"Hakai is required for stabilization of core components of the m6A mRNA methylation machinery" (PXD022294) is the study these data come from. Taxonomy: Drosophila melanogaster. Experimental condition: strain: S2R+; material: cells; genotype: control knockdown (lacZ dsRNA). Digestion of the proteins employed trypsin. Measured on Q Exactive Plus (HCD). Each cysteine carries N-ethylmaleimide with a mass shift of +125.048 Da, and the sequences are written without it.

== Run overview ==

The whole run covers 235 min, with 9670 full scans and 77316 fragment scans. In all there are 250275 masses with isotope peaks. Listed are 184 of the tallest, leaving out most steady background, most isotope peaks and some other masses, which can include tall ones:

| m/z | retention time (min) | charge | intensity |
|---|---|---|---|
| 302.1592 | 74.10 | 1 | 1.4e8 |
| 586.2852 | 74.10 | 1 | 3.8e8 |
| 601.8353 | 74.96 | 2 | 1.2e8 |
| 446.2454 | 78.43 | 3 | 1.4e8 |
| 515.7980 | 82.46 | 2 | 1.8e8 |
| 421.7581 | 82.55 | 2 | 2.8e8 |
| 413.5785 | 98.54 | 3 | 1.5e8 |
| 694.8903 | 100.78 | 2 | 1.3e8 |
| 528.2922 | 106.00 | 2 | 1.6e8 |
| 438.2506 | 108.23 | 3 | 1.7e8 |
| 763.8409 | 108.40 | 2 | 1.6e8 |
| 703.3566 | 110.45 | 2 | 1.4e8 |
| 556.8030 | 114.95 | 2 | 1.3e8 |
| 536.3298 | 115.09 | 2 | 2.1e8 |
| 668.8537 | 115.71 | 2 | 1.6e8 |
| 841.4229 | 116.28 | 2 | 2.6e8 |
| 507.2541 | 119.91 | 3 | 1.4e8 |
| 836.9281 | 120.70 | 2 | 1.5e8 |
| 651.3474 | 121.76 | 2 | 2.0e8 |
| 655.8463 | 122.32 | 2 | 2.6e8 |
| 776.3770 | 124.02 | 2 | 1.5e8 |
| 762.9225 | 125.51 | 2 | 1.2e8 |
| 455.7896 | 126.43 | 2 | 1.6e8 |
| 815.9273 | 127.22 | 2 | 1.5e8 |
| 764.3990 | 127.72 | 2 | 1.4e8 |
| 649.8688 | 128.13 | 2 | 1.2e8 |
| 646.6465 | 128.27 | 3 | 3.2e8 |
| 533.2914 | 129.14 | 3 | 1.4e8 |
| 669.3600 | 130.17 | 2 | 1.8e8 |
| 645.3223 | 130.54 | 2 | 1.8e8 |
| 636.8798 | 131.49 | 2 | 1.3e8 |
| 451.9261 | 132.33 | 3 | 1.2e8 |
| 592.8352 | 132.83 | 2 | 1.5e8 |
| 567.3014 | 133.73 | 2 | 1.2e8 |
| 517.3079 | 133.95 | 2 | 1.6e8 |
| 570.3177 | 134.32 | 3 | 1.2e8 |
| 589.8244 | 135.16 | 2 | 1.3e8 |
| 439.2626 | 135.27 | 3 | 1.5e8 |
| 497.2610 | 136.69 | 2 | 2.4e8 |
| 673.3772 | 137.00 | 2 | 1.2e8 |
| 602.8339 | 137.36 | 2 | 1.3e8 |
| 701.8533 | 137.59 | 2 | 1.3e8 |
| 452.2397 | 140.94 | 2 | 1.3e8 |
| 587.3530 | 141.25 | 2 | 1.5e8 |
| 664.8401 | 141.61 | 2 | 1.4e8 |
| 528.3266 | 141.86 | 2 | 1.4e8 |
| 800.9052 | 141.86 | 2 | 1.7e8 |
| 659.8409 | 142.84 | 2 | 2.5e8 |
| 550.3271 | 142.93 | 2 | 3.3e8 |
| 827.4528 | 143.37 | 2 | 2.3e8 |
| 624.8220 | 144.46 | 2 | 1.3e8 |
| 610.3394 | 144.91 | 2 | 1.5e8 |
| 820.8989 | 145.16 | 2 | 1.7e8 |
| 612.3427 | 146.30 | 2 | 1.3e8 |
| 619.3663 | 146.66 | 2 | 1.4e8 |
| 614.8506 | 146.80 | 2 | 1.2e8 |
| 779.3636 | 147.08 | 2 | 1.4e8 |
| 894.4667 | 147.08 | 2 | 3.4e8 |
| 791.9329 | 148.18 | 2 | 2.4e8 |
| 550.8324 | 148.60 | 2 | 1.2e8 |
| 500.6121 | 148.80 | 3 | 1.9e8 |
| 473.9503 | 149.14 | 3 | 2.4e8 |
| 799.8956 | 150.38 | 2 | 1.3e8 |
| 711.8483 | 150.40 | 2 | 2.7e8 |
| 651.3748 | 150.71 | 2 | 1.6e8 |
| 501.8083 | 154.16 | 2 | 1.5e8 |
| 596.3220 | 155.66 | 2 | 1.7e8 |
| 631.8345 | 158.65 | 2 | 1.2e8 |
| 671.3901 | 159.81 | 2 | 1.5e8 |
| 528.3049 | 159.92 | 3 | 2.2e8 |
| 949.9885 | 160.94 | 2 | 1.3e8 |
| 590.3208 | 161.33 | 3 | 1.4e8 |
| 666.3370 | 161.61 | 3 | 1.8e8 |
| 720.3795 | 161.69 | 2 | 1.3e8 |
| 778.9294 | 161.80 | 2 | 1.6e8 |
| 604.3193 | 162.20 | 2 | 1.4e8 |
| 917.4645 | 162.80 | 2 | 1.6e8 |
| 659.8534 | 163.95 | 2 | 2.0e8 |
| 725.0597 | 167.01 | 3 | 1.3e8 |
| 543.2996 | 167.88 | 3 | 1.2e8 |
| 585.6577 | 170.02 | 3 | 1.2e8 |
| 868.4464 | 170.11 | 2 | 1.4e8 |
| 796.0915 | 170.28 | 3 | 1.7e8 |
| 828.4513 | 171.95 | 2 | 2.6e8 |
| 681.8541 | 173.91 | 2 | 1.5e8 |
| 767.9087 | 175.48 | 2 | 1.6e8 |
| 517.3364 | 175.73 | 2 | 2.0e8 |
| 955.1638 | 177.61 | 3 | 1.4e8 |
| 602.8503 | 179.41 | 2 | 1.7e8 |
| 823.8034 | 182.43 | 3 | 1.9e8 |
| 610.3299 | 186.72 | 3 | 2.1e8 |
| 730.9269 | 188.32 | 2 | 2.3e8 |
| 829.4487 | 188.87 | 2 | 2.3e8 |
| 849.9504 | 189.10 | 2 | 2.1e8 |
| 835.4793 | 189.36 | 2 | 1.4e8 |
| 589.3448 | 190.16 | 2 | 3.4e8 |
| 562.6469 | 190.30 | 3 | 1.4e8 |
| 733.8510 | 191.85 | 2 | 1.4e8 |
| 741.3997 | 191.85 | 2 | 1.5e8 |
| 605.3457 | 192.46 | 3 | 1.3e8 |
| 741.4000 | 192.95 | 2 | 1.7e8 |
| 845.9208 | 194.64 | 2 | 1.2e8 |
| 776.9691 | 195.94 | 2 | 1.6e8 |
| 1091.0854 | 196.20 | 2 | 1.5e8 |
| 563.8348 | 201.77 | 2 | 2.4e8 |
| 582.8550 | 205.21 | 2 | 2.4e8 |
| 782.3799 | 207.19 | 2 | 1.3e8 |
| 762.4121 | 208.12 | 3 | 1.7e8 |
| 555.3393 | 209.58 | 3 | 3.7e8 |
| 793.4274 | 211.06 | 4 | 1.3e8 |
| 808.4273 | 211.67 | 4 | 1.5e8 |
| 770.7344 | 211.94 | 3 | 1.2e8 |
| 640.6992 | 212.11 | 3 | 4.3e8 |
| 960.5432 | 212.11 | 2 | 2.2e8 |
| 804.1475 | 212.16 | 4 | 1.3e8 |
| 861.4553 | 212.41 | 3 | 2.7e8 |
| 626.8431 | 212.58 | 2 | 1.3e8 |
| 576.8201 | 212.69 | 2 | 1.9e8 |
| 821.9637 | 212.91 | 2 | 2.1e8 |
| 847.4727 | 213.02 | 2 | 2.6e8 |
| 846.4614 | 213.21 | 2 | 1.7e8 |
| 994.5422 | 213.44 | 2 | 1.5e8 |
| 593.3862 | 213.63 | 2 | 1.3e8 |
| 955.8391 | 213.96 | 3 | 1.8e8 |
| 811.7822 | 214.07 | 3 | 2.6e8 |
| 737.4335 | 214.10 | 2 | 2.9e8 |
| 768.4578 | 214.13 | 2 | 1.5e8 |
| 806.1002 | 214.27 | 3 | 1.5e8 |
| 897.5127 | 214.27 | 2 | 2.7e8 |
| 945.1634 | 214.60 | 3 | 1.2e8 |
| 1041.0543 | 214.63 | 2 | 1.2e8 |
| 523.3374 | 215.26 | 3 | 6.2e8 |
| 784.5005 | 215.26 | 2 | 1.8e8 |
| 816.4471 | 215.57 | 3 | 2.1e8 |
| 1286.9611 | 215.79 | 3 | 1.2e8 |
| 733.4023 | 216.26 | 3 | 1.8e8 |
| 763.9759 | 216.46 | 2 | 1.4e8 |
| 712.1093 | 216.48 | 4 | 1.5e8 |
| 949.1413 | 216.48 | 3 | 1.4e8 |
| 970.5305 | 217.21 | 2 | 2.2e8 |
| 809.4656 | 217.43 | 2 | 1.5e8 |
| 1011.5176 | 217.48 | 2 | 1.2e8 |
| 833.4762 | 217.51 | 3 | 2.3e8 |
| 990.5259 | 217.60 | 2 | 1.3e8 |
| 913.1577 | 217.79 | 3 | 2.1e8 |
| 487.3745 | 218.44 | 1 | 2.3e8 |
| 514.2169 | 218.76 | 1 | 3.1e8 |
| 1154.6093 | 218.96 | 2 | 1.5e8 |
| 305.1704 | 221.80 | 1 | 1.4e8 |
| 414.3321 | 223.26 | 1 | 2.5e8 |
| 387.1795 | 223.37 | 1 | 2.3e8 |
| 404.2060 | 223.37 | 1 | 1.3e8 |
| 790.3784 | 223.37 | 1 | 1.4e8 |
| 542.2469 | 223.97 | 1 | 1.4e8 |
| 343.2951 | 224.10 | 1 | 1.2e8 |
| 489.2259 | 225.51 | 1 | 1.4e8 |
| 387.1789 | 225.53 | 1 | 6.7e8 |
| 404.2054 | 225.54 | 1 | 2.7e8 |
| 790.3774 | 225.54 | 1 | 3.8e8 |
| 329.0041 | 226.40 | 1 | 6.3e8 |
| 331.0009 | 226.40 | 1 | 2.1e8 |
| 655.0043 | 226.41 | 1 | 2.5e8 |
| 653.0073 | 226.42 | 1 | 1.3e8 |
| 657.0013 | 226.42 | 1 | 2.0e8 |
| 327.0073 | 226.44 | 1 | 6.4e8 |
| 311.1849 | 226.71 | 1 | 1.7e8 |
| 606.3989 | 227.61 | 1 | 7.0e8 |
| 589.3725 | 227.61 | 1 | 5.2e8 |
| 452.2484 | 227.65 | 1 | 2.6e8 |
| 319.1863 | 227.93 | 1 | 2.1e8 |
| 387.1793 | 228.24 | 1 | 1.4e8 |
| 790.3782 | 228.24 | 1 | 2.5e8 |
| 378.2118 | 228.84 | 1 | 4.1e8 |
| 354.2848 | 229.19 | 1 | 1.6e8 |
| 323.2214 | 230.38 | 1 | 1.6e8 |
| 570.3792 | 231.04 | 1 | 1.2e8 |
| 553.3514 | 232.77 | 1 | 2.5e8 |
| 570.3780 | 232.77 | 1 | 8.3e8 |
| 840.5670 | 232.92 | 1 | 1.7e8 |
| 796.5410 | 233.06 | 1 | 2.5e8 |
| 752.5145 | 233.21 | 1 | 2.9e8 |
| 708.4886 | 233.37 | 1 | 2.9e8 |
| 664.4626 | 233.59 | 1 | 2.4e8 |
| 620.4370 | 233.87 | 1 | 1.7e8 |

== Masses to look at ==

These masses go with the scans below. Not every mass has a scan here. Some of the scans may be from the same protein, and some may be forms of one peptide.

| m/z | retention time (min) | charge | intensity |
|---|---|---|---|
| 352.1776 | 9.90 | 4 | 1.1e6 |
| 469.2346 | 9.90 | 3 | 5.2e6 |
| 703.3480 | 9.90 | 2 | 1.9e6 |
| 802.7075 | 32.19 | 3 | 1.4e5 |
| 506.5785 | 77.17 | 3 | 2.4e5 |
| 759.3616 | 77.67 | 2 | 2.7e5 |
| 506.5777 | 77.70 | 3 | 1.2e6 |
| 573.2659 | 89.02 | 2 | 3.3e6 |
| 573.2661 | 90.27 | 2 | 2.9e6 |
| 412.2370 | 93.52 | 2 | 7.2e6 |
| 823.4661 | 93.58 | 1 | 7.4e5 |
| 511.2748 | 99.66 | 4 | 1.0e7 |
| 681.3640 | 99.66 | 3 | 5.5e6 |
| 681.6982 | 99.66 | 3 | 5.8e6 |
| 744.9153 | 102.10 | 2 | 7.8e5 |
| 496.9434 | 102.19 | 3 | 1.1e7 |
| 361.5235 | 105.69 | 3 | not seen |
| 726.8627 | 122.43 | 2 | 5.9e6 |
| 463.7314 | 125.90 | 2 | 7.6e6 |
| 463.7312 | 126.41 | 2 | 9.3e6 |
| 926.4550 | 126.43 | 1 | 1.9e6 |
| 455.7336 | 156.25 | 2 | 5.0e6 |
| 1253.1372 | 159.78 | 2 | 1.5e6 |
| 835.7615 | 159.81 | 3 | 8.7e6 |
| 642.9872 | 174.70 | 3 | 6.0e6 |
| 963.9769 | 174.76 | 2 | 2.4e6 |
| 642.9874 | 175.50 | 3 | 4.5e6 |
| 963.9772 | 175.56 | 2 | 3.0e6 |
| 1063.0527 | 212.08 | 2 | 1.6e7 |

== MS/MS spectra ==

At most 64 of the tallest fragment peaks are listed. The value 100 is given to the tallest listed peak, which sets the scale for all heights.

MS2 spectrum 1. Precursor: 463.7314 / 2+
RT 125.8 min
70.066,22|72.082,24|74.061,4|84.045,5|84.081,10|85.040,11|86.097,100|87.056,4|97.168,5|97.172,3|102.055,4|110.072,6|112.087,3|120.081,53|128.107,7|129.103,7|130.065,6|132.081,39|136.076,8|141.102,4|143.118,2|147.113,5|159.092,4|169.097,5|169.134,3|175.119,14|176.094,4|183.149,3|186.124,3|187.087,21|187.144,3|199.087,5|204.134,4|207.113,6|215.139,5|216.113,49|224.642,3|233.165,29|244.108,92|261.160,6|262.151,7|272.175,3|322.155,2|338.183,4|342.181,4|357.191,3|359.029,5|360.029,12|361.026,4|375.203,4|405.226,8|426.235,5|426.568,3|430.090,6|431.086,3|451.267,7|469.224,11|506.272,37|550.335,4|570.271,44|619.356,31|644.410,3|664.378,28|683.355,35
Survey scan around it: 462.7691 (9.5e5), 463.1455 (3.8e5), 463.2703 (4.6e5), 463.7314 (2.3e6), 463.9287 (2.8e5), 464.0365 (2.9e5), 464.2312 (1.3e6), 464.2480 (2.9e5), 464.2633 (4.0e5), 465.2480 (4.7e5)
Annotation: [(175.119, "y1 +R"), (322.155, "y2 +M[Oxidation]"), (469.224, "y3 +F"), (570.271, "y4 +T"), (683.355, "y5 +I"), (342.181, "y5++"), (244.108, "b2 +GW"), (357.191, "b3 +I"), (405.226, "y3-CH4SO"), (506.272, "y4-CH4SO"), (619.356, "y5-CH4SO"), (216.113, "a2"), (187.144, "int IT-CO"), (215.139, "int IT"), (74.061, "immonium T"), (86.097, "immonium L/I"), (112.087, "immonium R-NH3"), (120.081, "immonium F"), (159.092, "immonium W")]
Likeliest peptide: GWITFM[Oxidation]R 99%

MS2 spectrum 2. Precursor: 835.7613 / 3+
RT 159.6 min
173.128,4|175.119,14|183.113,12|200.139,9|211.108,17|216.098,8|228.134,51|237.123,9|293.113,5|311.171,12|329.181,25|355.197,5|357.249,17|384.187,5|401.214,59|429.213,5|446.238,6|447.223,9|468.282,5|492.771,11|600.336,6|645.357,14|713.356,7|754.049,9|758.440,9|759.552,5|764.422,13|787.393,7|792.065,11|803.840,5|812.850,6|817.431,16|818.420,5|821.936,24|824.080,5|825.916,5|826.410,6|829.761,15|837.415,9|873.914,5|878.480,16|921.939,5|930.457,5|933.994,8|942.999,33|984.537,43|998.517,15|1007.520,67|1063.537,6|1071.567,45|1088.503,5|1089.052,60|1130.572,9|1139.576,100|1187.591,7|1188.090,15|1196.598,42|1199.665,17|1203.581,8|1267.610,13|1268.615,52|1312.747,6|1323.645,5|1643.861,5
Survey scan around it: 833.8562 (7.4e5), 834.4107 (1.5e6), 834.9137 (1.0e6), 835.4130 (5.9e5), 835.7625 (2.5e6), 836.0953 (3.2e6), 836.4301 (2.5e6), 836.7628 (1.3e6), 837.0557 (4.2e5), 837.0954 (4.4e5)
Annotation: [(357.249, "y3 +PIK"), (645.357, "y6 +SSN"), (758.440, "y7 +I"), (984.537, "y9 +PE"), (492.771, "y9++"), (1071.567, "y10 +S"), (1199.665, "y11 +K"), (600.336, "y11++"), (1312.747, "y12 +L"), (764.422, "y14++ +NT"), (821.936, "y15++ +D"), (878.480, "y16++ +I"), (942.999, "y17++ +E"), (1007.520, "y18++ +E"), (1089.052, "y19++ +Y"), (1139.576, "y20++ +T"), (1196.598, "y21++ +N"), (228.134, "b2 +IN"), (329.181, "b3 +T"), (933.994, "y17-H2O++"), (998.517, "y18-H2O++"), (1130.572, "y20-H2O++"), (1187.591, "y21-H2O++"), (1188.090, "y21-NH3++"), (211.108, "b2-NH3"), (311.171, "b3-H2O"), (200.139, "a2"), (829.761, "precursor-H2O+++"), (216.098, "int NT"), (293.113, "int YE")]
Likeliest peptide: INTYEEIDNTLKSPEISSNPIK 99%

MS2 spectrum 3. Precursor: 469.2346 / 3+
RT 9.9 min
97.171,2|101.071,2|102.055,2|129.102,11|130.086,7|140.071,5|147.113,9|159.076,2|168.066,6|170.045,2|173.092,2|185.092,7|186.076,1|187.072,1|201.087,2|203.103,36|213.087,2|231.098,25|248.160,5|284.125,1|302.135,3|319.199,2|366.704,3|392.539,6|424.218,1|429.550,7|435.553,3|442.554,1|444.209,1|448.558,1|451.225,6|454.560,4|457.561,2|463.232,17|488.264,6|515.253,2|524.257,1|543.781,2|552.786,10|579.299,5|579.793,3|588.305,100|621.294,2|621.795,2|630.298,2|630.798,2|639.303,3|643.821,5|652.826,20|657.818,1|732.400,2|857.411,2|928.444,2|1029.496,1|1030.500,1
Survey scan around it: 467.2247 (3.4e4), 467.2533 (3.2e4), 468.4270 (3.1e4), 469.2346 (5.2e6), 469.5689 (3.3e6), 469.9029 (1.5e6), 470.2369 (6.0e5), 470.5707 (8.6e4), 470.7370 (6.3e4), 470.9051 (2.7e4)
Annotation: [(147.113, "y1 +K"), (248.160, "y2 +T"), (319.199, "y3 +A"), (732.400, "y6 +RQE"), (366.704, "y6++"), (424.218, "y7++ +D"), (488.264, "y8++ +K"), (552.786, "y9++ +E"), (588.305, "y10++ +A"), (392.539, "y10+++"), (652.826, "y11++ +E"), (435.553, "y11+++"), (231.098, "b2 +TE"), (302.135, "b3 +A"), (630.298, "b11++"), (129.102, "y1-H2O"), (130.086, "y1-NH3"), (543.781, "y9-H2O++"), (579.299, "y10-H2O++"), (579.793, "y10-NH3++"), (643.821, "y11-H2O++"), (213.087, "b2-H2O"), (284.125, "b3-H2O"), (621.294, "b11-H2O++"), (203.103, "a2"), (463.232, "precursor-H2O+++"), (173.092, "int AT"), (201.087, "int EA"), (444.209, "int AEKD"), (101.071, "immonium Q"), (102.055, "immonium E"), (621.795, "b11-H2O++ iso1"), (630.798, "b11++ iso1")]
Likeliest peptide: TEAEKDRQEATK 99%

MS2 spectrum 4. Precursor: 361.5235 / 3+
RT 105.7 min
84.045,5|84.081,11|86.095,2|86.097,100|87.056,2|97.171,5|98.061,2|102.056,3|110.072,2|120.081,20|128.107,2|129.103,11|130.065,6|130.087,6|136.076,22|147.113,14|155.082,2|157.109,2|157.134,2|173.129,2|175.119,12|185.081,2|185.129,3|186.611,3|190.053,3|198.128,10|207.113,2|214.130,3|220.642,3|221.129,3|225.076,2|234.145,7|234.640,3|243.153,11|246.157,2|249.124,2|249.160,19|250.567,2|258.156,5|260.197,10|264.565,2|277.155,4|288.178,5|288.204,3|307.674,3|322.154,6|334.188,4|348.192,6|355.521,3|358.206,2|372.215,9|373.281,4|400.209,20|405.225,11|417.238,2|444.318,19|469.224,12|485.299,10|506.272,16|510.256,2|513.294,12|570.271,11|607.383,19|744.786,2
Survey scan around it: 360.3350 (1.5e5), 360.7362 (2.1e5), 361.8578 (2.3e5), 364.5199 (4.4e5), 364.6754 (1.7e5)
Against scan 1, this peptide measures about 156.10 Da heavier. Shared peaks include that scan's y1, y2, y3 and y4. Shifted by that mass: scan 1's b2 to 400.209 (b3 here), b3 to 513.294 (b4 here).
Annotation: [(175.119, "y1 +R"), (322.154, "y2 +M[Oxidation]"), (469.224, "y3 +F"), (570.271, "y4 +T"), (214.130, "b2 +RG"), (400.209, "b3 +W"), (513.294, "b4 +I"), (307.674, "b5++ +T"), (157.109, "y1-H2O"), (258.156, "y2-CH4SO"), (405.225, "y3-CH4SO"), (506.272, "y4-CH4SO"), (372.215, "a3"), (485.299, "a4"), (355.521, "precursor-H2O+++"), (221.129, "int TF-CO"), (249.124, "int TF"), (86.097, "immonium L/I"), (120.081, "immonium F")]
Likeliest peptide: RGWITFM[Oxidation]R 99%

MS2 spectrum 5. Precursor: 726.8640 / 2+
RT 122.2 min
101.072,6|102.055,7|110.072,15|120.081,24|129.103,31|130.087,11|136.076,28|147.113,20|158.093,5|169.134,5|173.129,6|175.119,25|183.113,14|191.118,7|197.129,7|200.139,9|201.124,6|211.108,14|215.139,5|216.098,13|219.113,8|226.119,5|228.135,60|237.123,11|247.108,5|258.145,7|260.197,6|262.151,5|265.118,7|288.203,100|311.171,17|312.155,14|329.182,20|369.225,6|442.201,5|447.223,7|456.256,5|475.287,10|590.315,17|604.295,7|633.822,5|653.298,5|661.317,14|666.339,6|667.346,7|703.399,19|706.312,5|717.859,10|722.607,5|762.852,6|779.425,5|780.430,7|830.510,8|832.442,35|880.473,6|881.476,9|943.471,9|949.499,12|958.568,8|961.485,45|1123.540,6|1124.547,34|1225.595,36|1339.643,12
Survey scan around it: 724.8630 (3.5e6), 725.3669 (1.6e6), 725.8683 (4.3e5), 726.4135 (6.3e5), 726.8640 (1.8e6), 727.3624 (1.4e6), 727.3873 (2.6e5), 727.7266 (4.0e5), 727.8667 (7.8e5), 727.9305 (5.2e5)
Against scan 2, this peptide measures about 1052.55 Da lighter. Shared peaks include scan 2's b2 and b3. Moved by the same mass: scan 2's y11 to 147.113 (y1 here), y12 to 260.197 (y2 here).
Annotation: [(147.113, "y1 +K"), (260.197, "y2 +L"), (475.287, "y4 +NT"), (590.315, "y5 +D"), (703.399, "y6 +I"), (832.442, "y7 +E"), (961.485, "y8 +E"), (1124.547, "y9 +Y"), (1225.595, "y10 +T"), (1339.643, "y11 +N"), (228.135, "b2 +IN"), (329.182, "b3 +T"), (129.103, "y1-H2O"), (130.087, "y1-NH3"), (943.471, "y8-H2O"), (604.295, "y10-H2O++"), (661.317, "y11-H2O++"), (211.108, "b2-NH3"), (311.171, "b3-H2O"), (312.155, "b3-NH3"), (200.139, "a2"), (717.859, "precursor-H2O++"), (197.129, "int TL-H2O"), (215.139, "int TL"), (216.098, "int NT"), (237.123, "int TY-CO"), (247.108, "int TY-H2O"), (265.118, "int TY"), (102.055, "immonium E"), (136.076, "immonium Y")]
Likeliest peptide: INTYEEIDNTLK 99%

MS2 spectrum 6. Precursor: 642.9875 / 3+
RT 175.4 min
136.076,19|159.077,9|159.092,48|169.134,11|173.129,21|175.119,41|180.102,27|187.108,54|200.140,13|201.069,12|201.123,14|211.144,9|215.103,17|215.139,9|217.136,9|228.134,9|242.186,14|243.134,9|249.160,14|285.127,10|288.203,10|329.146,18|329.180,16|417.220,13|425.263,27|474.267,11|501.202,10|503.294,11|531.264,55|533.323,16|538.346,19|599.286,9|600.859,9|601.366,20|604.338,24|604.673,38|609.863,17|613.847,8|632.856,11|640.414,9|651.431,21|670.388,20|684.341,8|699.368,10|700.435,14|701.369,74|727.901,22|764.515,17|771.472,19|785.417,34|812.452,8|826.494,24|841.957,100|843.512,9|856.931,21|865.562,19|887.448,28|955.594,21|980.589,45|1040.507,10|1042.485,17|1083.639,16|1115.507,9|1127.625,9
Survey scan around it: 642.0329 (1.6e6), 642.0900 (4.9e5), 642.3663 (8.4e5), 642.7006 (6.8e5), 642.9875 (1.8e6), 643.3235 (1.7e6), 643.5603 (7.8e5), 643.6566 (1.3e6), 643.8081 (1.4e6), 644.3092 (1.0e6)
Annotation: [(175.119, "y1 +R"), (417.220, "y3 +NQ"), (531.264, "y4 +N"), (701.369, "y6 +GL"), (887.448, "y7 +W"), (1115.507, "y8 +C"), (856.931, "y13++"), (215.103, "b2 +DV"), (329.146, "b3 +N"), (699.368, "b6 +IKE"), (812.452, "b7 +I"), (1040.507, "b8 +C"), (684.341, "y6-NH3"), (187.108, "a2"), (599.286, "int KEIC"), (159.092, "immonium W")]
Likeliest peptide: DVNIKEICWGLNNQR 99%

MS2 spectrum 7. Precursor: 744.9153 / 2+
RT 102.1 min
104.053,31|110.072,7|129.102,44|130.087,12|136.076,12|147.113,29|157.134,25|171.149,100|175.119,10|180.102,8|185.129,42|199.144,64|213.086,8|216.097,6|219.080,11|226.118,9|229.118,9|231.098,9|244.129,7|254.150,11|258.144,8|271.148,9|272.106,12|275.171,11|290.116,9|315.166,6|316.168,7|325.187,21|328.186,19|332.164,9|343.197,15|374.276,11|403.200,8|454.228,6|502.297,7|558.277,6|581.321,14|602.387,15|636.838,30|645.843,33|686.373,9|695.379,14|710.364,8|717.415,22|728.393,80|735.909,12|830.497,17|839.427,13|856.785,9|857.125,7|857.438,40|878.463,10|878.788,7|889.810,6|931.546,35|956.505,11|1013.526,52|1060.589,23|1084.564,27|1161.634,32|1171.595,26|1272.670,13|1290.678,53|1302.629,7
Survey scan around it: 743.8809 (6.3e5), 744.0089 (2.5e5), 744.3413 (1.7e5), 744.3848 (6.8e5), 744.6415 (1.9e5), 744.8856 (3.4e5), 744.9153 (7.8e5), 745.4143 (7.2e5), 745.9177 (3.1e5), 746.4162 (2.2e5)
Annotation: [(147.113, "y1 +K"), (374.276, "y3 +KV"), (602.387, "y5 +LD"), (717.415, "y6 +D"), (830.497, "y7 +I"), (931.546, "y8 +T"), (1060.589, "y9 +E"), (1161.634, "y10 +T"), (581.321, "y10++"), (1290.678, "y11 +E"), (645.843, "y11++"), (695.379, "y12++ +V"), (199.144, "b2 +VV"), (328.186, "b3 +E"), (558.277, "b5 +TE"), (129.102, "y1-H2O"), (130.087, "y1-NH3"), (1272.670, "y11-H2O"), (636.838, "y11-H2O++"), (686.373, "y12-H2O++"), (171.149, "a2"), (735.909, "precursor-H2O++"), (213.086, "int ET-H2O"), (229.118, "int VE"), (231.098, "int ET"), (244.129, "int DK"), (343.197, "int DKV")]
Likeliest peptide: VVETETIDLDKVK 90%
Likely interfering peptide: LAMSAGVEPENIQK (2+, m/z 743.88): b2 185.129, y2 275.171, b3 316.168, b4 403.200, y4 502.297, y6 728.393, y7 857.438, y8 956.505, y9 1013.526, y10 1084.564, y11 1171.595, y12 1302.629

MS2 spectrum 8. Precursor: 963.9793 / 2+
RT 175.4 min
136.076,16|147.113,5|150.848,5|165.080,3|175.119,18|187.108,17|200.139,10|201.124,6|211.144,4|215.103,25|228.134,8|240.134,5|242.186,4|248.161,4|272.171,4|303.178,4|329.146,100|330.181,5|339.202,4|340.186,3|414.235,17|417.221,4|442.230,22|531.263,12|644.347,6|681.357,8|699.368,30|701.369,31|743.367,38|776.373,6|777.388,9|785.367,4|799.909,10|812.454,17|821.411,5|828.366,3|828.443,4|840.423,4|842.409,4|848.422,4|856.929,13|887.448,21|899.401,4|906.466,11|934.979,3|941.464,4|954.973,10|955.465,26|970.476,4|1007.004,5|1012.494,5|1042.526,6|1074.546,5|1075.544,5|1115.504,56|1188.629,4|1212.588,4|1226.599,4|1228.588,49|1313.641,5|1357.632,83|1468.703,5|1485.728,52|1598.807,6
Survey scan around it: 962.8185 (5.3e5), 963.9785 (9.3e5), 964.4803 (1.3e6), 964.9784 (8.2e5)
The same neutral mass as scan 6, in a different charge state and at about the same time. The peaks in common include scan 6's b7, y1, y3, y4, y6, y7, y8 and y13++.
Annotation: [(175.119, "y1 +R"), (303.178, "y2 +Q"), (417.221, "y3 +N"), (531.263, "y4 +N"), (644.347, "y5 +L"), (701.369, "y6 +G"), (887.448, "y7 +W"), (1115.504, "y8 +C"), (1228.588, "y9 +I"), (1357.632, "y10 +E"), (1485.728, "y11 +K"), (743.367, "y11++"), (1598.807, "y12 +I"), (799.909, "y12++"), (856.929, "y13++ +N"), (906.466, "y14++ +V"), (215.103, "b2 +DV"), (329.146, "b3 +N"), (442.230, "b4 +I"), (699.368, "b6 +KE"), (812.454, "b7 +I"), (1468.703, "y11-NH3"), (848.422, "y13-NH3++"), (681.357, "b6-H2O"), (187.108, "a2"), (414.235, "a4"), (954.973, "precursor-H2O++"), (955.465, "precursor-NH3++"), (200.139, "int NI-CO"), (228.134, "int NI"), (242.186, "int IK")]
Likeliest peptide: DVNIKEICWGLNNQR 99%

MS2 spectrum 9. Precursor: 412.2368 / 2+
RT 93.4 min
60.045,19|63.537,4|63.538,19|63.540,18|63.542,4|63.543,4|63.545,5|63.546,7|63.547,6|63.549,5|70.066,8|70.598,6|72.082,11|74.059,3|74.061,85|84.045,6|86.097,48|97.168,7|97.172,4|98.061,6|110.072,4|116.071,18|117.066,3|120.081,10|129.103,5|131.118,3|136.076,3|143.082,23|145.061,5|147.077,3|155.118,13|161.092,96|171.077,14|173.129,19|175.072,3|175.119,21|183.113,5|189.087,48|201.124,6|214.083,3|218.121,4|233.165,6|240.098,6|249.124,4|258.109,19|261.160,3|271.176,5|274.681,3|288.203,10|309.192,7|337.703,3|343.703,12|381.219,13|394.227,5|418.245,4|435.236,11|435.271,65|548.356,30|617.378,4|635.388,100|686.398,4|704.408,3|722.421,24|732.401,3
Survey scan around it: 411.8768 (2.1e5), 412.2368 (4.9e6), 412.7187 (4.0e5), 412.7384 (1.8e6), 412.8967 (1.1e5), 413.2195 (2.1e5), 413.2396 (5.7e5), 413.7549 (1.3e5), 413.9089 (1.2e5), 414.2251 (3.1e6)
Annotation: [(175.119, "y1 +R"), (288.203, "y2 +L"), (435.271, "y3 +F"), (548.356, "y4 +I"), (274.681, "y4++"), (635.388, "y5 +S"), (722.421, "y6 +S"), (189.087, "b2 +TS"), (271.176, "y2-NH3"), (418.245, "y3-NH3"), (617.378, "y5-H2O"), (309.192, "y5-H2O++"), (704.408, "y6-H2O"), (171.077, "b2-H2O"), (258.109, "b3-H2O"), (74.061, "a1"), (161.092, "a2"), (147.077, "int SS-CO"), (173.129, "int SI-CO"), (175.072, "int SS"), (183.113, "int SI-H2O"), (201.124, "int SI"), (233.165, "int IF-CO"), (261.160, "int IF"), (60.045, "immonium S"), (86.097, "immonium L/I"), (120.081, "immonium F")]
Likeliest peptide: TSSIFLR 98%

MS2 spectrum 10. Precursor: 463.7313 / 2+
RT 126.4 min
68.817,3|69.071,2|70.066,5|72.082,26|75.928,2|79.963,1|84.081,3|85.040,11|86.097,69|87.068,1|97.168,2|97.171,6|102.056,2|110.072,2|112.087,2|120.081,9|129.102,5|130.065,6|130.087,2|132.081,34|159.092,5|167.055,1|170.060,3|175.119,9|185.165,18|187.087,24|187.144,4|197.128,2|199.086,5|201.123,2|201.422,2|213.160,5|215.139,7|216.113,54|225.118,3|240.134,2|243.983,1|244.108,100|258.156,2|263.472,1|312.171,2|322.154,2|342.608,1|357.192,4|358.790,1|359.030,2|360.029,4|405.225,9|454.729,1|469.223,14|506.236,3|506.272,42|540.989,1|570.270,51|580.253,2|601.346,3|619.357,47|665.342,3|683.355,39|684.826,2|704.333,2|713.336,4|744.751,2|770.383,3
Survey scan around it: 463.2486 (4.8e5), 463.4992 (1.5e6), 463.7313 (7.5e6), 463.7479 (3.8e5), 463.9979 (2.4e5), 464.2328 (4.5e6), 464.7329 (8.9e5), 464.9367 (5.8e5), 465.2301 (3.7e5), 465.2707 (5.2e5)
Same precursor as scan 1. The peaks in common include that scan's b2, b3, y1, y2, y3, y4 and y5.
Annotation: [(175.119, "y1 +R"), (322.154, "y2 +M[Oxidation]"), (469.223, "y3 +F"), (570.270, "y4 +T"), (683.355, "y5 +I"), (244.108, "b2 +GW"), (357.192, "b3 +I"), (258.156, "y2-CH4SO"), (405.225, "y3-CH4SO"), (506.272, "y4-CH4SO"), (619.357, "y5-CH4SO"), (665.342, "y5-H2O"), (216.113, "a2"), (454.729, "precursor-H2O++"), (187.144, "int IT-CO"), (197.128, "int IT-H2O"), (215.139, "int IT"), (86.097, "immonium L/I"), (112.087, "immonium R-NH3"), (120.081, "immonium F"), (159.092, "immonium W")]
Likeliest peptide: GWITFM[Oxidation]R 99%

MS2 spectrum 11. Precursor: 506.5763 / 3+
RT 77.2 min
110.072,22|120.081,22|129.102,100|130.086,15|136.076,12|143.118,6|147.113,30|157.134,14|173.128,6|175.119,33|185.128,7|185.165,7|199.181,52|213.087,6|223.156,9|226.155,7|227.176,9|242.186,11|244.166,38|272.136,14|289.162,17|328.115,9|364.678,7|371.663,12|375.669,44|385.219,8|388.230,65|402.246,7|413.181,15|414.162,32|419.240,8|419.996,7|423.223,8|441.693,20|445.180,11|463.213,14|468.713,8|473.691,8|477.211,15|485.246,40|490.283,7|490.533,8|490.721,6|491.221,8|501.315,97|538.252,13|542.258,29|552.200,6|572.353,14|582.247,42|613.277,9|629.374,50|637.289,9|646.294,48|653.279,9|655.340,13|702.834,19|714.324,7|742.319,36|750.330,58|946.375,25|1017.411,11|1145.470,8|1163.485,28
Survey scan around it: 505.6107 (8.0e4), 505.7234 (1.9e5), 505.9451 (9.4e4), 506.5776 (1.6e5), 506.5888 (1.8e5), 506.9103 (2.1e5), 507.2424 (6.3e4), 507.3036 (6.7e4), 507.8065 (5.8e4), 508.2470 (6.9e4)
Annotation: [(175.119, "y1 +R"), (289.162, "y2 +N"), (388.230, "y3 +V"), (501.315, "y4 +I"), (572.353, "y5 +A"), (629.374, "y6 +G"), (385.219, "b3 +LRD"), (613.277, "b4 +C"), (742.319, "b5 +E"), (371.663, "b5++"), (445.180, "b6++ +M[Oxidation]"), (946.375, "b7 +G"), (473.691, "b7++"), (1017.411, "b8 +A"), (272.136, "y2-NH3"), (714.324, "a5"), (485.246, "precursor-CH4SO+++")]
Likeliest peptide: LRDCEM[Oxidation]GAIVNR 99%
Likely interfering peptide: IIKPGGSDPDDFEK (3+, m/z 506.59): y1 147.113, b2 227.176, y3 423.223, y4 538.252, y5 653.279, y6 750.330, y11 1163.485

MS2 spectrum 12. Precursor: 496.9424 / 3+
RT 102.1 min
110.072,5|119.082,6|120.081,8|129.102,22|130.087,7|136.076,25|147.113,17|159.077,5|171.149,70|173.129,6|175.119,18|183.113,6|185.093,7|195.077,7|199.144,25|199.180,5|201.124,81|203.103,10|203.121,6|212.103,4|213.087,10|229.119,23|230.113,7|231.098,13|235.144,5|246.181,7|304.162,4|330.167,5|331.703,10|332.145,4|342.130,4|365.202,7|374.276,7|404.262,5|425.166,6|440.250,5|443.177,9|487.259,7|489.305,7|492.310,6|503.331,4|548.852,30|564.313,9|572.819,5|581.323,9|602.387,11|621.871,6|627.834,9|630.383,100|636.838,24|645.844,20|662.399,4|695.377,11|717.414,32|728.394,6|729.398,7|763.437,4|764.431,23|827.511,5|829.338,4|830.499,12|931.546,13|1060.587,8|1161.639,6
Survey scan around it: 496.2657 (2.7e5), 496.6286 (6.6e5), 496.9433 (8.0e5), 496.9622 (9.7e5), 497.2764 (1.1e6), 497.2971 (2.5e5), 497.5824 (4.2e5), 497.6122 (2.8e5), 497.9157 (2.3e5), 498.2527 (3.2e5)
The same neutral mass as scan 7, at another charge and at about the same time. The peaks in common include scan 7's y6, y7, y8, y9, y10, y10++, y11++ and y12++.
Annotation: [(147.113, "y1 +K"), (246.181, "y2 +V"), (374.276, "y3 +K"), (489.305, "y4 +D"), (602.387, "y5 +L"), (717.414, "y6 +D"), (830.499, "y7 +I"), (931.546, "y8 +T"), (1060.587, "y9 +E"), (1161.639, "y10 +T"), (581.323, "y10++"), (645.844, "y11++ +E"), (695.377, "y12++ +V"), (199.144, "b2 +VV"), (129.102, "y1-H2O"), (130.087, "y1-NH3"), (636.838, "y11-H2O++"), (171.149, "a2"), (330.167, "int VET"), (332.145, "int TET")]
Likeliest peptide: VVETETIDLDKVK 99%

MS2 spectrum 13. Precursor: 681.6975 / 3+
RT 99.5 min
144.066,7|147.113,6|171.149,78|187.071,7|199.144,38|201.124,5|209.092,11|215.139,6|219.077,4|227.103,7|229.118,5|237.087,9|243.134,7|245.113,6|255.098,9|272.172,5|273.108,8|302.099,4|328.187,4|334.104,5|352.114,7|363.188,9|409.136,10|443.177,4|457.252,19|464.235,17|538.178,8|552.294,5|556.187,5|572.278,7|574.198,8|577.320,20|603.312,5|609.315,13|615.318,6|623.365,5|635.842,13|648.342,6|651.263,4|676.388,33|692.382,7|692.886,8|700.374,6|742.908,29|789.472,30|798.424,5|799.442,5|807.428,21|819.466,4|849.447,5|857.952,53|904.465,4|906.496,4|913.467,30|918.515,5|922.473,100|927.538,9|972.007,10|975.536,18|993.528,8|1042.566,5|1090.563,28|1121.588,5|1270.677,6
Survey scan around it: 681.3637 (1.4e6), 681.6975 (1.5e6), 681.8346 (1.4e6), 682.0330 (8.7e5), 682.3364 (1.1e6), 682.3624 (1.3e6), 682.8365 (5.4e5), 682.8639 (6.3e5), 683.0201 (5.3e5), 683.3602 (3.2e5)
Annotation: [(272.172, "y2 +PR"), (457.252, "y4 +GQ"), (572.278, "y5 +D"), (700.374, "y6 +K"), (799.442, "y7 +V"), (927.538, "y8 +K"), (1042.566, "y9 +D"), (1270.677, "y11 +DL"), (635.842, "y11++"), (692.382, "y12++ +I"), (742.908, "y13++ +T"), (807.428, "y14++ +E"), (857.952, "y15++ +T"), (922.473, "y16++ +E"), (615.318, "y16+++"), (972.007, "y17++ +V"), (648.342, "y17+++"), (199.144, "b2 +VV"), (328.187, "b3 +E"), (798.424, "y14-H2O++"), (849.447, "y15-NH3++"), (913.467, "y16-H2O++"), (171.149, "a2"), (201.124, "int VE-CO"), (215.139, "int TI"), (229.118, "int VE"), (692.886, "y12++ iso1")]
Likeliest peptide: VVETETIDLDKVKDGQPR via the M+1 peak 99%

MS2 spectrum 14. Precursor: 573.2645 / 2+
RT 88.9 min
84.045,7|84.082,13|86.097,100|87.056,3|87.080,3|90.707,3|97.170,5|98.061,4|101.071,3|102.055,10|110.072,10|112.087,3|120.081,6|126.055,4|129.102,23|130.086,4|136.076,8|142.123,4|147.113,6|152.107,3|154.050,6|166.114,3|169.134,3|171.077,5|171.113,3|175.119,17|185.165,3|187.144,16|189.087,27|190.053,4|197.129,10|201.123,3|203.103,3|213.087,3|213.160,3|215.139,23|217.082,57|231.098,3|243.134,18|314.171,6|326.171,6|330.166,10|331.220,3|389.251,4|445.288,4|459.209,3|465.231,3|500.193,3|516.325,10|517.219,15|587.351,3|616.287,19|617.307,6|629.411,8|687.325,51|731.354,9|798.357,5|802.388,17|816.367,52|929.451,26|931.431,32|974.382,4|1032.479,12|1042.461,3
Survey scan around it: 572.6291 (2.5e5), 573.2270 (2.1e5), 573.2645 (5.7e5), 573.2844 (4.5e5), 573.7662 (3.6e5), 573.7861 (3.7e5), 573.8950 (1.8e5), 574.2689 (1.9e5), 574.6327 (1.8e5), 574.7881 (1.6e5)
Annotation: [(175.119, "y1 +R"), (517.219, "y3 +CN"), (616.287, "y4 +V"), (687.325, "y5 +A"), (816.367, "y6 +E"), (929.451, "y7 +I"), (465.231, "y7++"), (217.082, "b2 +SE"), (330.166, "b3 +I"), (459.209, "b4 +E"), (500.193, "y3-NH3"), (798.357, "y6-H2O"), (189.087, "a2"), (171.113, "int AV"), (243.134, "int EI"), (314.171, "int IEA"), (84.045, "immonium E-H2O"), (86.097, "immonium L/I"), (87.056, "immonium N"), (102.055, "immonium E"), (112.087, "immonium R-NH3")]
Likeliest peptide: SEIEAVCNR 99%
Likely interfering peptide: LTEANCTIR (2+, m/z 573.28): b2 215.139, y3 389.251, y4 617.307, y5 731.354, y6 802.388, y7 931.431, y8 1032.479

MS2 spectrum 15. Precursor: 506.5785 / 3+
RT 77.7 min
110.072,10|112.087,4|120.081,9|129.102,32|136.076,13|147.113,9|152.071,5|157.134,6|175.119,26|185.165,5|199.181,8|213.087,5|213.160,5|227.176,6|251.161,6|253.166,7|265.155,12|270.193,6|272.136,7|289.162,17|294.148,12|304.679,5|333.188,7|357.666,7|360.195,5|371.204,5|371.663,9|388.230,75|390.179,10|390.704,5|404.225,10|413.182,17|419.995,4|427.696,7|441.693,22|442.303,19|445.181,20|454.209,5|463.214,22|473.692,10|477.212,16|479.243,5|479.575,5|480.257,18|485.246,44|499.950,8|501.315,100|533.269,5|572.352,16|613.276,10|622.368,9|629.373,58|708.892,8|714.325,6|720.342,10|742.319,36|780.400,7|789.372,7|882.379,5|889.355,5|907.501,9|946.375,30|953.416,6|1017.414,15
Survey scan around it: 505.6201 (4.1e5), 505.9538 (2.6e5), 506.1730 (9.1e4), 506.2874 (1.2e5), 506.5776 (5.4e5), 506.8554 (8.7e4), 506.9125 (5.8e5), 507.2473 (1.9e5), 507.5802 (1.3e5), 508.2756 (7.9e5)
Same precursor as scan 11 and at about the same time. Shared peaks include that scan's b7++, b8, y1, y2, y3, y4, y5 and y6.
Annotation: [(175.119, "y1 +R"), (289.162, "y2 +N"), (388.230, "y3 +V"), (501.315, "y4 +I"), (251.161, "y4++"), (572.352, "y5 +A"), (629.373, "y6 +G"), (270.193, "b2 +LR"), (613.276, "b4 +DC"), (742.319, "b5 +E"), (371.663, "b5++"), (889.355, "b6 +M[Oxidation]"), (445.181, "b6++"), (946.375, "b7 +G"), (473.692, "b7++"), (1017.414, "b8 +A"), (272.136, "y2-NH3"), (371.204, "y3-NH3"), (253.166, "b2-NH3"), (882.379, "b7-CH4SO"), (953.416, "b8-CH4SO"), (714.325, "a5"), (485.246, "precursor-CH4SO+++"), (185.165, "int IV-CO"), (213.160, "int IV"), (112.087, "immonium R-NH3")]
Likeliest peptide: LRDCEM[Oxidation]GAIVNR 99%

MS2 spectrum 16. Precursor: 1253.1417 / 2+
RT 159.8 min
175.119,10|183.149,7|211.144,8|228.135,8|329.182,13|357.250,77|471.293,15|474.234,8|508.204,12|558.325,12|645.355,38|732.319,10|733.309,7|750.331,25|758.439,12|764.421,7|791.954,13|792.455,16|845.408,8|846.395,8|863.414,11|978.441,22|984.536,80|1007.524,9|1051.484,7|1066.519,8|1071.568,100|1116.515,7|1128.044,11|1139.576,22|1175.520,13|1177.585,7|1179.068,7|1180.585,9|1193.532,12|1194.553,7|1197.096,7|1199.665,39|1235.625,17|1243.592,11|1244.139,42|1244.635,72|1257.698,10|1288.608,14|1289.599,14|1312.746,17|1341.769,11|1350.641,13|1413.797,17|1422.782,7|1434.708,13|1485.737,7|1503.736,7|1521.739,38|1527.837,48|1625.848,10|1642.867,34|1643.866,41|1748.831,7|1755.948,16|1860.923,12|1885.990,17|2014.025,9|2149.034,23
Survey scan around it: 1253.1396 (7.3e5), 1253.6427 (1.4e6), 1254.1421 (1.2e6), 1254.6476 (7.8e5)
The same neutral mass as scan 2, in a different charge state and at about the same time. Recurring here: that scan's y7, y9, y10, y11, y12, y14++, y18++ and y20++.
Annotation: [(357.250, "y3 +PIK"), (471.293, "y4 +N"), (558.325, "y5 +S"), (645.355, "y6 +S"), (758.439, "y7 +I"), (984.536, "y9 +PE"), (1071.568, "y10 +S"), (1199.665, "y11 +K"), (1312.746, "y12 +L"), (1413.797, "y13 +T"), (1527.837, "y14 +N"), (764.421, "y14++"), (1642.867, "y15 +D"), (1755.948, "y16 +I"), (2014.025, "y18 +EE"), (1007.524, "y18++"), (1139.576, "y20++ +TY"), (228.135, "b2 +IN"), (329.182, "b3 +T"), (750.331, "b6 +YEE"), (863.414, "b7 +I"), (978.441, "b8 +D"), (1193.532, "b10 +NT"), (1434.708, "b12 +LK"), (1521.739, "b13 +S"), (1860.923, "b16 +PEI"), (2149.034, "b19 +SSN"), (1625.848, "y15-NH3"), (474.234, "b4-H2O"), (732.319, "b6-H2O"), (733.309, "b6-NH3"), (845.408, "b7-H2O"), (846.395, "b7-NH3"), (1175.520, "b10-H2O"), (1288.608, "b11-H2O"), (1289.599, "b11-NH3"), (1503.736, "b13-H2O"), (1244.139, "precursor-H2O++"), (1244.635, "precursor-NH3++"), (183.149, "int PI-CO"), (211.144, "int PI"), (508.204, "int NTYE"), (1643.866, "y15 iso1")]
Likeliest peptide: INTYEEIDNTLKSPEISSNPIK 99%

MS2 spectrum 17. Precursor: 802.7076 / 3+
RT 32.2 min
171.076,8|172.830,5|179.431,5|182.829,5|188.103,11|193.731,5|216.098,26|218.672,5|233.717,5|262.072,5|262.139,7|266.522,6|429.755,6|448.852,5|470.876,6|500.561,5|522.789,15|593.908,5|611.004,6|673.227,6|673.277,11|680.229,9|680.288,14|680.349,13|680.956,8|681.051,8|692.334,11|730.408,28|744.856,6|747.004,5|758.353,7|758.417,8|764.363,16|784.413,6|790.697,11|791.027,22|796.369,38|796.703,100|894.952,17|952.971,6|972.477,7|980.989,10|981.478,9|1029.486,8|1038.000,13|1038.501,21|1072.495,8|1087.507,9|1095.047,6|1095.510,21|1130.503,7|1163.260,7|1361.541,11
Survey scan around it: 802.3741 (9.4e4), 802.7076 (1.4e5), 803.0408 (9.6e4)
Annotation: [(262.139, "y2 +DK"), (730.408, "y7"), (429.755, "y8++ +K"), (522.789, "y10++ +GE"), (894.952, "y17++"), (1038.000, "y20++ +NGD"), (692.334, "y20+++"), (1095.510, "y21++ +D"), (764.363, "y22+++ +T"), (216.098, "b2 +NT"), (1361.541, "b13"), (1072.495, "b21++"), (1029.486, "y20-NH3++"), (188.103, "a2"), (796.369, "precursor-H2O+++"), (796.703, "precursor-NH3+++"), (1038.501, "y20++ iso1")]
Likeliest peptide: NTDNGDGSKVEEDGEKPSVGKDK via the M+1 peak 90%

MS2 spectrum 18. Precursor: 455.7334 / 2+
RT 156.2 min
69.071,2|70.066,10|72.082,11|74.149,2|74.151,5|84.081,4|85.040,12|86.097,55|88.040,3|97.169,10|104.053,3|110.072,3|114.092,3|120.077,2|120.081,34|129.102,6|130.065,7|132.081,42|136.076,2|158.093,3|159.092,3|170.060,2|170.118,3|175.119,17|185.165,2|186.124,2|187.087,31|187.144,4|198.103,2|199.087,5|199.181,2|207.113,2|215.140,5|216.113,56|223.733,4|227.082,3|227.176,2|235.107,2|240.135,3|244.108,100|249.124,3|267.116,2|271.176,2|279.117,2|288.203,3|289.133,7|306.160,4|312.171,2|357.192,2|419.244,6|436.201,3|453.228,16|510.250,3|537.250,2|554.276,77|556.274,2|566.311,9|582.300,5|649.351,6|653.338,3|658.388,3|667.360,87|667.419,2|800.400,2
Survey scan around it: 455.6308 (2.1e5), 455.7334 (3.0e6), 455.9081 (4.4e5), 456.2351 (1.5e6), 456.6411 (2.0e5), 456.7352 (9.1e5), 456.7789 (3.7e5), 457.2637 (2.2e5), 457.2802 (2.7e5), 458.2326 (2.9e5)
Compared with scan 10, this peptide measures about 16.00 Da lighter. Recurring here: that scan's b2, b3 and y1. Shifted by that mass: that scan's y2 to 306.160, y3 to 453.228, y4 to 554.276, y5 to 667.360.
Annotation: [(175.119, "y1 +R"), (306.160, "y2 +M"), (453.228, "y3 +F"), (554.276, "y4 +T"), (667.360, "y5 +I"), (244.108, "b2 +GW"), (357.192, "b3 +I"), (158.093, "y1-NH3"), (289.133, "y2-NH3"), (436.201, "y3-NH3"), (537.250, "y4-NH3"), (649.351, "y5-H2O"), (216.113, "a2"), (187.144, "int IT-CO"), (215.140, "int IT"), (249.124, "int TF"), (279.117, "int FM"), (86.097, "immonium L/I"), (104.053, "immonium M"), (120.081, "immonium F"), (159.092, "immonium W")]
Likeliest peptide: GWITFMR 99%

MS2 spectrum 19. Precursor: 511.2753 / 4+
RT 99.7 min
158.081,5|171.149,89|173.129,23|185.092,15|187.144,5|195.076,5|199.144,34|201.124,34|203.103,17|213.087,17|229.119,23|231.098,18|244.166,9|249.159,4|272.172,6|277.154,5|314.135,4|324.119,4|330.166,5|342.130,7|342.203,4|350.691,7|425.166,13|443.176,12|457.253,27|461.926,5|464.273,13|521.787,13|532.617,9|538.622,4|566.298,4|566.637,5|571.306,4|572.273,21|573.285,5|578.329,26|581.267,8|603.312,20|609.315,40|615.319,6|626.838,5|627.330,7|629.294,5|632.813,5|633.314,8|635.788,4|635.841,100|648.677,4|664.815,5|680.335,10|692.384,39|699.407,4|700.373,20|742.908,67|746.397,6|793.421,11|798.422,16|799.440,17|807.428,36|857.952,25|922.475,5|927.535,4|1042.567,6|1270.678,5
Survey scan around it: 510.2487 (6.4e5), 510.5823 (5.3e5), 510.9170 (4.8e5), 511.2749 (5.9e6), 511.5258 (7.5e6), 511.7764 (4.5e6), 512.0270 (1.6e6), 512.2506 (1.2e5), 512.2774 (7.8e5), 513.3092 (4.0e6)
Against scan 7, the neutral mass is about 553.26 Da heavier. Recurring here: that scan's b2. Moved by the same mass, divided by the ion's charge: scan 7's y1 to 700.373 (y6 here), y3 to 927.535 (y8 here), y6 to 1270.678 (y11 here), y10++ to 857.952 (y15++ here), y11++ to 922.475 (y16++ here).
Annotation: [(272.172, "y2 +PR"), (457.253, "y4 +GQ"), (700.373, "y6 +KD"), (350.691, "y6++"), (799.440, "y7 +V"), (927.535, "y8 +K"), (464.273, "y8++"), (1042.567, "y9 +D"), (521.787, "y9++"), (578.329, "y10++ +L"), (1270.678, "y11 +D"), (635.841, "y11++"), (692.384, "y12++ +I"), (461.926, "y12+++"), (742.908, "y13++ +T"), (807.428, "y14++ +E"), (538.622, "y14+++"), (857.952, "y15++ +T"), (922.475, "y16++ +E"), (615.319, "y16+++"), (199.144, "b2 +VV"), (793.421, "b14++"), (626.838, "y11-H2O++"), (627.330, "y11-NH3++"), (798.422, "y14-H2O++"), (171.149, "a2"), (201.124, "int VE-CO"), (203.103, "int ET-CO"), (213.087, "int ET-H2O"), (229.119, "int VE"), (231.098, "int ET"), (330.166, "int VET"), (342.203, "int IDL")]
Likeliest peptide: VVETETIDLDKVKDGQPR 99%

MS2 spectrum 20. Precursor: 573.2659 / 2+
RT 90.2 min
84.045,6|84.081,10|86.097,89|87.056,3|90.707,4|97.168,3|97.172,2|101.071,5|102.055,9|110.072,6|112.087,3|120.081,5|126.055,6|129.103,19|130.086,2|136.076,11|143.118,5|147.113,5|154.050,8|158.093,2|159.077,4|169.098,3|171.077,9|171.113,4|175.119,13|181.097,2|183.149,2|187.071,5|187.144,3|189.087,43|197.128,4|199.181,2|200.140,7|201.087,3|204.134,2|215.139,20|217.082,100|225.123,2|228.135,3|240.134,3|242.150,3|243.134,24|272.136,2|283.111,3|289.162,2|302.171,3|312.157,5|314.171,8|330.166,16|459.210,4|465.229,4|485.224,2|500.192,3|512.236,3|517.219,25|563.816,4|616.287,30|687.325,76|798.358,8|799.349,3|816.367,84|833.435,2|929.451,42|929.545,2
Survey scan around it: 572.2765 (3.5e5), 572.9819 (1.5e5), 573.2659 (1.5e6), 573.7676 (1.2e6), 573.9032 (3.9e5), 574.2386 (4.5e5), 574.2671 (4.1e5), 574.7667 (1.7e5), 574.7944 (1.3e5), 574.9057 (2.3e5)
The same precursor as scan 14. Shared peaks include scan 14's b4, y1, y3, y4, y5, y6, y7 and y7++.
Annotation: [(175.119, "y1 +R"), (289.162, "y2 +N"), (517.219, "y3 +C"), (616.287, "y4 +V"), (687.325, "y5 +A"), (816.367, "y6 +E"), (929.451, "y7 +I"), (465.229, "y7++"), (217.082, "b2 +SE"), (330.166, "b3 +I"), (459.210, "b4 +E"), (158.093, "y1-NH3"), (272.136, "y2-NH3"), (500.192, "y3-NH3"), (798.358, "y6-H2O"), (799.349, "y6-NH3"), (312.157, "b3-H2O"), (512.236, "b5-H2O"), (189.087, "a2"), (302.171, "a3"), (143.118, "int AV-CO"), (171.113, "int AV"), (201.087, "int EA"), (215.139, "int EI-CO"), (225.123, "int EI-H2O"), (243.134, "int EI"), (314.171, "int IEA"), (84.045, "immonium E-H2O"), (86.097, "immonium L/I"), (87.056, "immonium N"), (102.055, "immonium E"), (112.087, "immonium R-NH3")]
Likeliest peptide: SEIEAVCNR 99%

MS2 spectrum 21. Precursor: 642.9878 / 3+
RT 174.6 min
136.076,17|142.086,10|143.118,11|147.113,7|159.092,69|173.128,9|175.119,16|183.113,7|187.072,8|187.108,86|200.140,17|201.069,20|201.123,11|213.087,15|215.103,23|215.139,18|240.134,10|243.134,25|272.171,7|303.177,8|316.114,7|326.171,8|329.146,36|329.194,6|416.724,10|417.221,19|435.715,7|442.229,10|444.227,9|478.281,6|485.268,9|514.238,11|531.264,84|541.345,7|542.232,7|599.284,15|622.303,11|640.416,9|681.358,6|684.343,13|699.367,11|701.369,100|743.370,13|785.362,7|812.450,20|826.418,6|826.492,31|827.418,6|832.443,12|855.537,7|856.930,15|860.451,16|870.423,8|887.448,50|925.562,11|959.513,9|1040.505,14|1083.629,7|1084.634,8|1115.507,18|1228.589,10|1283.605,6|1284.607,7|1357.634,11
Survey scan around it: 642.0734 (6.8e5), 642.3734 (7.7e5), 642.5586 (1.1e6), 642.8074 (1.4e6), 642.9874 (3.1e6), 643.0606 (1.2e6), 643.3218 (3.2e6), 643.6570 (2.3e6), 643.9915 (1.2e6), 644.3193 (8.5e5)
The same precursor as scan 6. The peaks in common include scan 6's b8, y1, y3, y4, y6, y7, y8 and y13++.
Annotation: [(175.119, "y1 +R"), (303.177, "y2 +Q"), (417.221, "y3 +N"), (531.264, "y4 +N"), (701.369, "y6 +GL"), (887.448, "y7 +W"), (444.227, "y7++"), (1115.507, "y8 +C"), (1228.589, "y9 +I"), (1357.634, "y10 +E"), (743.370, "y11++ +K"), (856.930, "y13++ +NI"), (215.103, "b2 +DV"), (329.146, "b3 +N"), (442.229, "b4 +I"), (699.367, "b6 +KE"), (812.450, "b7 +I"), (1040.505, "b8 +C"), (1283.605, "b10 +WG"), (514.238, "y4-NH3"), (684.343, "y6-NH3"), (870.423, "y7-NH3"), (435.715, "y7-NH3++"), (681.358, "b6-H2O"), (187.108, "a2"), (215.139, "int EI-CO"), (243.134, "int EI"), (485.268, "int NIKE"), (599.284, "int KEIC"), (159.092, "immonium W"), (1284.607, "b10 iso1")]
Likeliest peptide: DVNIKEICWGLNNQR 99%

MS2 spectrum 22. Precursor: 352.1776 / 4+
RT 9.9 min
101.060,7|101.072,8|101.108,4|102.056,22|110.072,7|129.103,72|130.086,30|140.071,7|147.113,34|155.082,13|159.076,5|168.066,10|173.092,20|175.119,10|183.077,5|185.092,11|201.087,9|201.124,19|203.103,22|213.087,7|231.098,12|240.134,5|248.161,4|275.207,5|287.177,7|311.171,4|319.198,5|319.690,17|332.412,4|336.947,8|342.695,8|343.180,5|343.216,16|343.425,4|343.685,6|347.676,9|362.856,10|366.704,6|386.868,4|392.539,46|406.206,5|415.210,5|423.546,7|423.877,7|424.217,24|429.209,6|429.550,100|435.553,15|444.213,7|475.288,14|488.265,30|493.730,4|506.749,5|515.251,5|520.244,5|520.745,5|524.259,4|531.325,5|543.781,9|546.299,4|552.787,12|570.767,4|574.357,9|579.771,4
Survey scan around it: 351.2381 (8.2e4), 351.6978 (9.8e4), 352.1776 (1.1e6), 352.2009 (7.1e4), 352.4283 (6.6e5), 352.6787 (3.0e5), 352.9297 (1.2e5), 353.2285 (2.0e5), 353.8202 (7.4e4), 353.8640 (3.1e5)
Same neutral mass as scan 3, at another charge and at about the same time. Shared peaks include scan 3's y2, y3, y6++, y7++, y8++, y9++, y10+++ and y11+++.
Annotation: [(147.113, "y1 +K"), (248.161, "y2 +T"), (319.198, "y3 +A"), (366.704, "y6++ +RQE"), (424.217, "y7++ +D"), (488.265, "y8++ +K"), (552.787, "y9++ +E"), (392.539, "y10+++ +A"), (435.553, "y11+++ +E"), (231.098, "b2 +TE"), (579.771, "b10++"), (129.103, "y1-H2O"), (130.086, "y1-NH3"), (415.210, "y7-H2O++"), (543.781, "y9-H2O++"), (213.087, "b2-H2O"), (570.767, "b10-H2O++"), (203.103, "a2"), (347.676, "precursor-H2O++++"), (444.213, "int AEKD"), (101.072, "immonium Q"), (101.108, "immonium K"), (102.056, "immonium E")]
Likeliest peptide: TEAEKDRQEATK 99%

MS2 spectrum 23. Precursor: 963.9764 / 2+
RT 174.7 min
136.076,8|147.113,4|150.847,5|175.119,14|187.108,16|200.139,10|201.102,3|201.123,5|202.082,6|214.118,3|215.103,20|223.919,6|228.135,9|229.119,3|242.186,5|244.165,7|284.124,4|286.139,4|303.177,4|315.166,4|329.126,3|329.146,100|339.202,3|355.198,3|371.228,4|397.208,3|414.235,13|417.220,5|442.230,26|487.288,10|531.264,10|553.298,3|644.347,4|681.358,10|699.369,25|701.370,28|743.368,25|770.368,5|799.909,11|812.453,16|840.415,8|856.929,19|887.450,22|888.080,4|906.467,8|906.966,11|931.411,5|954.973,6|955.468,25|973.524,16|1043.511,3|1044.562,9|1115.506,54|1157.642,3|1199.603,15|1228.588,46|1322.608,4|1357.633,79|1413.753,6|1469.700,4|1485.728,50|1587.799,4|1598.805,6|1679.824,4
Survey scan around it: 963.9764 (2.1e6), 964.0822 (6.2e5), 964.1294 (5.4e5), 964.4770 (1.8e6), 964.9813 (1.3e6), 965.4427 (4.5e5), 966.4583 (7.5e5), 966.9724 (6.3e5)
Same neutral mass as scan 6, at another charge. Shared peaks include that scan's b7, y1, y3, y4, y6, y7, y8 and y13++.
Annotation: [(175.119, "y1 +R"), (303.177, "y2 +Q"), (417.220, "y3 +N"), (531.264, "y4 +N"), (644.347, "y5 +L"), (701.370, "y6 +G"), (887.450, "y7 +W"), (1115.506, "y8 +C"), (1228.588, "y9 +I"), (1357.633, "y10 +E"), (1485.728, "y11 +K"), (743.368, "y11++"), (1598.805, "y12 +I"), (799.909, "y12++"), (856.929, "y13++ +N"), (906.467, "y14++ +V"), (215.103, "b2 +DV"), (329.146, "b3 +N"), (442.230, "b4 +I"), (699.369, "b6 +KE"), (812.453, "b7 +I"), (553.298, "b5-NH3"), (681.358, "b6-H2O"), (187.108, "a2"), (414.235, "a4"), (954.973, "precursor-H2O++"), (955.468, "precursor-NH3++"), (200.139, "int NI-CO"), (214.118, "int VN"), (228.135, "int NI"), (242.186, "int IK"), (371.228, "int IKE"), (906.966, "y14++ iso1")]
Likeliest peptide: DVNIKEICWGLNNQR 99%

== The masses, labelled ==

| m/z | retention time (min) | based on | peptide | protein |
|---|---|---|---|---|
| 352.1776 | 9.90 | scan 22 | TEAEKDRQEATK | Ars2 |
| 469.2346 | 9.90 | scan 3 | TEAEKDRQEATK | Ars2 |
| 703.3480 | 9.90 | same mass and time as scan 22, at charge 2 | TEAEKDRQEATK | Ars2 |
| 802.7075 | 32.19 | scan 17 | NTDNGDGSKVEEDGEKPSVGKDK via the M+1 peak | Ars2 |
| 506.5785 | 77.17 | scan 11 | LRDCEM[Oxidation]GAIVNR | Ars2 |
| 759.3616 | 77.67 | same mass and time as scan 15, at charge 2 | LRDCEM[Oxidation]GAIVNR | Ars2 |
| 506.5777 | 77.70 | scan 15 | LRDCEM[Oxidation]GAIVNR | Ars2 |
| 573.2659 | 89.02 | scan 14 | SEIEAVCNR | Ars2 |
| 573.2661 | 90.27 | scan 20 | SEIEAVCNR | Ars2 |
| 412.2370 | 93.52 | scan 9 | TSSIFLR | Ars2 |
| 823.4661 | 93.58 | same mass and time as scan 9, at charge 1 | TSSIFLR | Ars2 |
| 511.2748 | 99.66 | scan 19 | VVETETIDLDKVKDGQPR | Ars2 |
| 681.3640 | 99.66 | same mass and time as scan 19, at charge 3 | VVETETIDLDKVKDGQPR | Ars2 |
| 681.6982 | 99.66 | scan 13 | VVETETIDLDKVKDGQPR via the M+1 peak | Ars2 |
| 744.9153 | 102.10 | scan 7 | VVETETIDLDKVK | Ars2 |
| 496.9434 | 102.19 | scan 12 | VVETETIDLDKVK | Ars2 |
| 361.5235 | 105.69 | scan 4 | RGWITFM[Oxidation]R | Ars2 |
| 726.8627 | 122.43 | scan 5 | INTYEEIDNTLK | Ars2 |
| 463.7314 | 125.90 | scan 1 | GWITFM[Oxidation]R | Ars2 |
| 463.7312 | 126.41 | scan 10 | GWITFM[Oxidation]R | Ars2 |
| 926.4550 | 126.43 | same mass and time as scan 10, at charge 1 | GWITFM[Oxidation]R | Ars2 |
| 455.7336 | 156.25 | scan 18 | GWITFMR | Ars2 |
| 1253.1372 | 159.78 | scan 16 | INTYEEIDNTLKSPEISSNPIK | Ars2 |
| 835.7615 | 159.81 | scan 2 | INTYEEIDNTLKSPEISSNPIK | Ars2 |
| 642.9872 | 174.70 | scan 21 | DVNIKEICWGLNNQR | Ars2 |
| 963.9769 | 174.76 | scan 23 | DVNIKEICWGLNNQR | Ars2 |
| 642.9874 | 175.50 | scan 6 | DVNIKEICWGLNNQR | Ars2 |
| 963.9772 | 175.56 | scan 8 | DVNIKEICWGLNNQR | Ars2 |
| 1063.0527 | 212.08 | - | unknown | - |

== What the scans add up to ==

- Scans 1, 2, 3, 4, 5, 6, 7, 8, 9, 10, 11, 12, 13, 14, 15, 16, 17, 18, 19, 20, 21, 22 and 23: 12 peptides of Serrate RNA effector molecule homolog (Ars2, Q9V9K7). These scans cover residues 408-419, 447-509, 514-520, 529-537 and 558-592 of its 943 residues.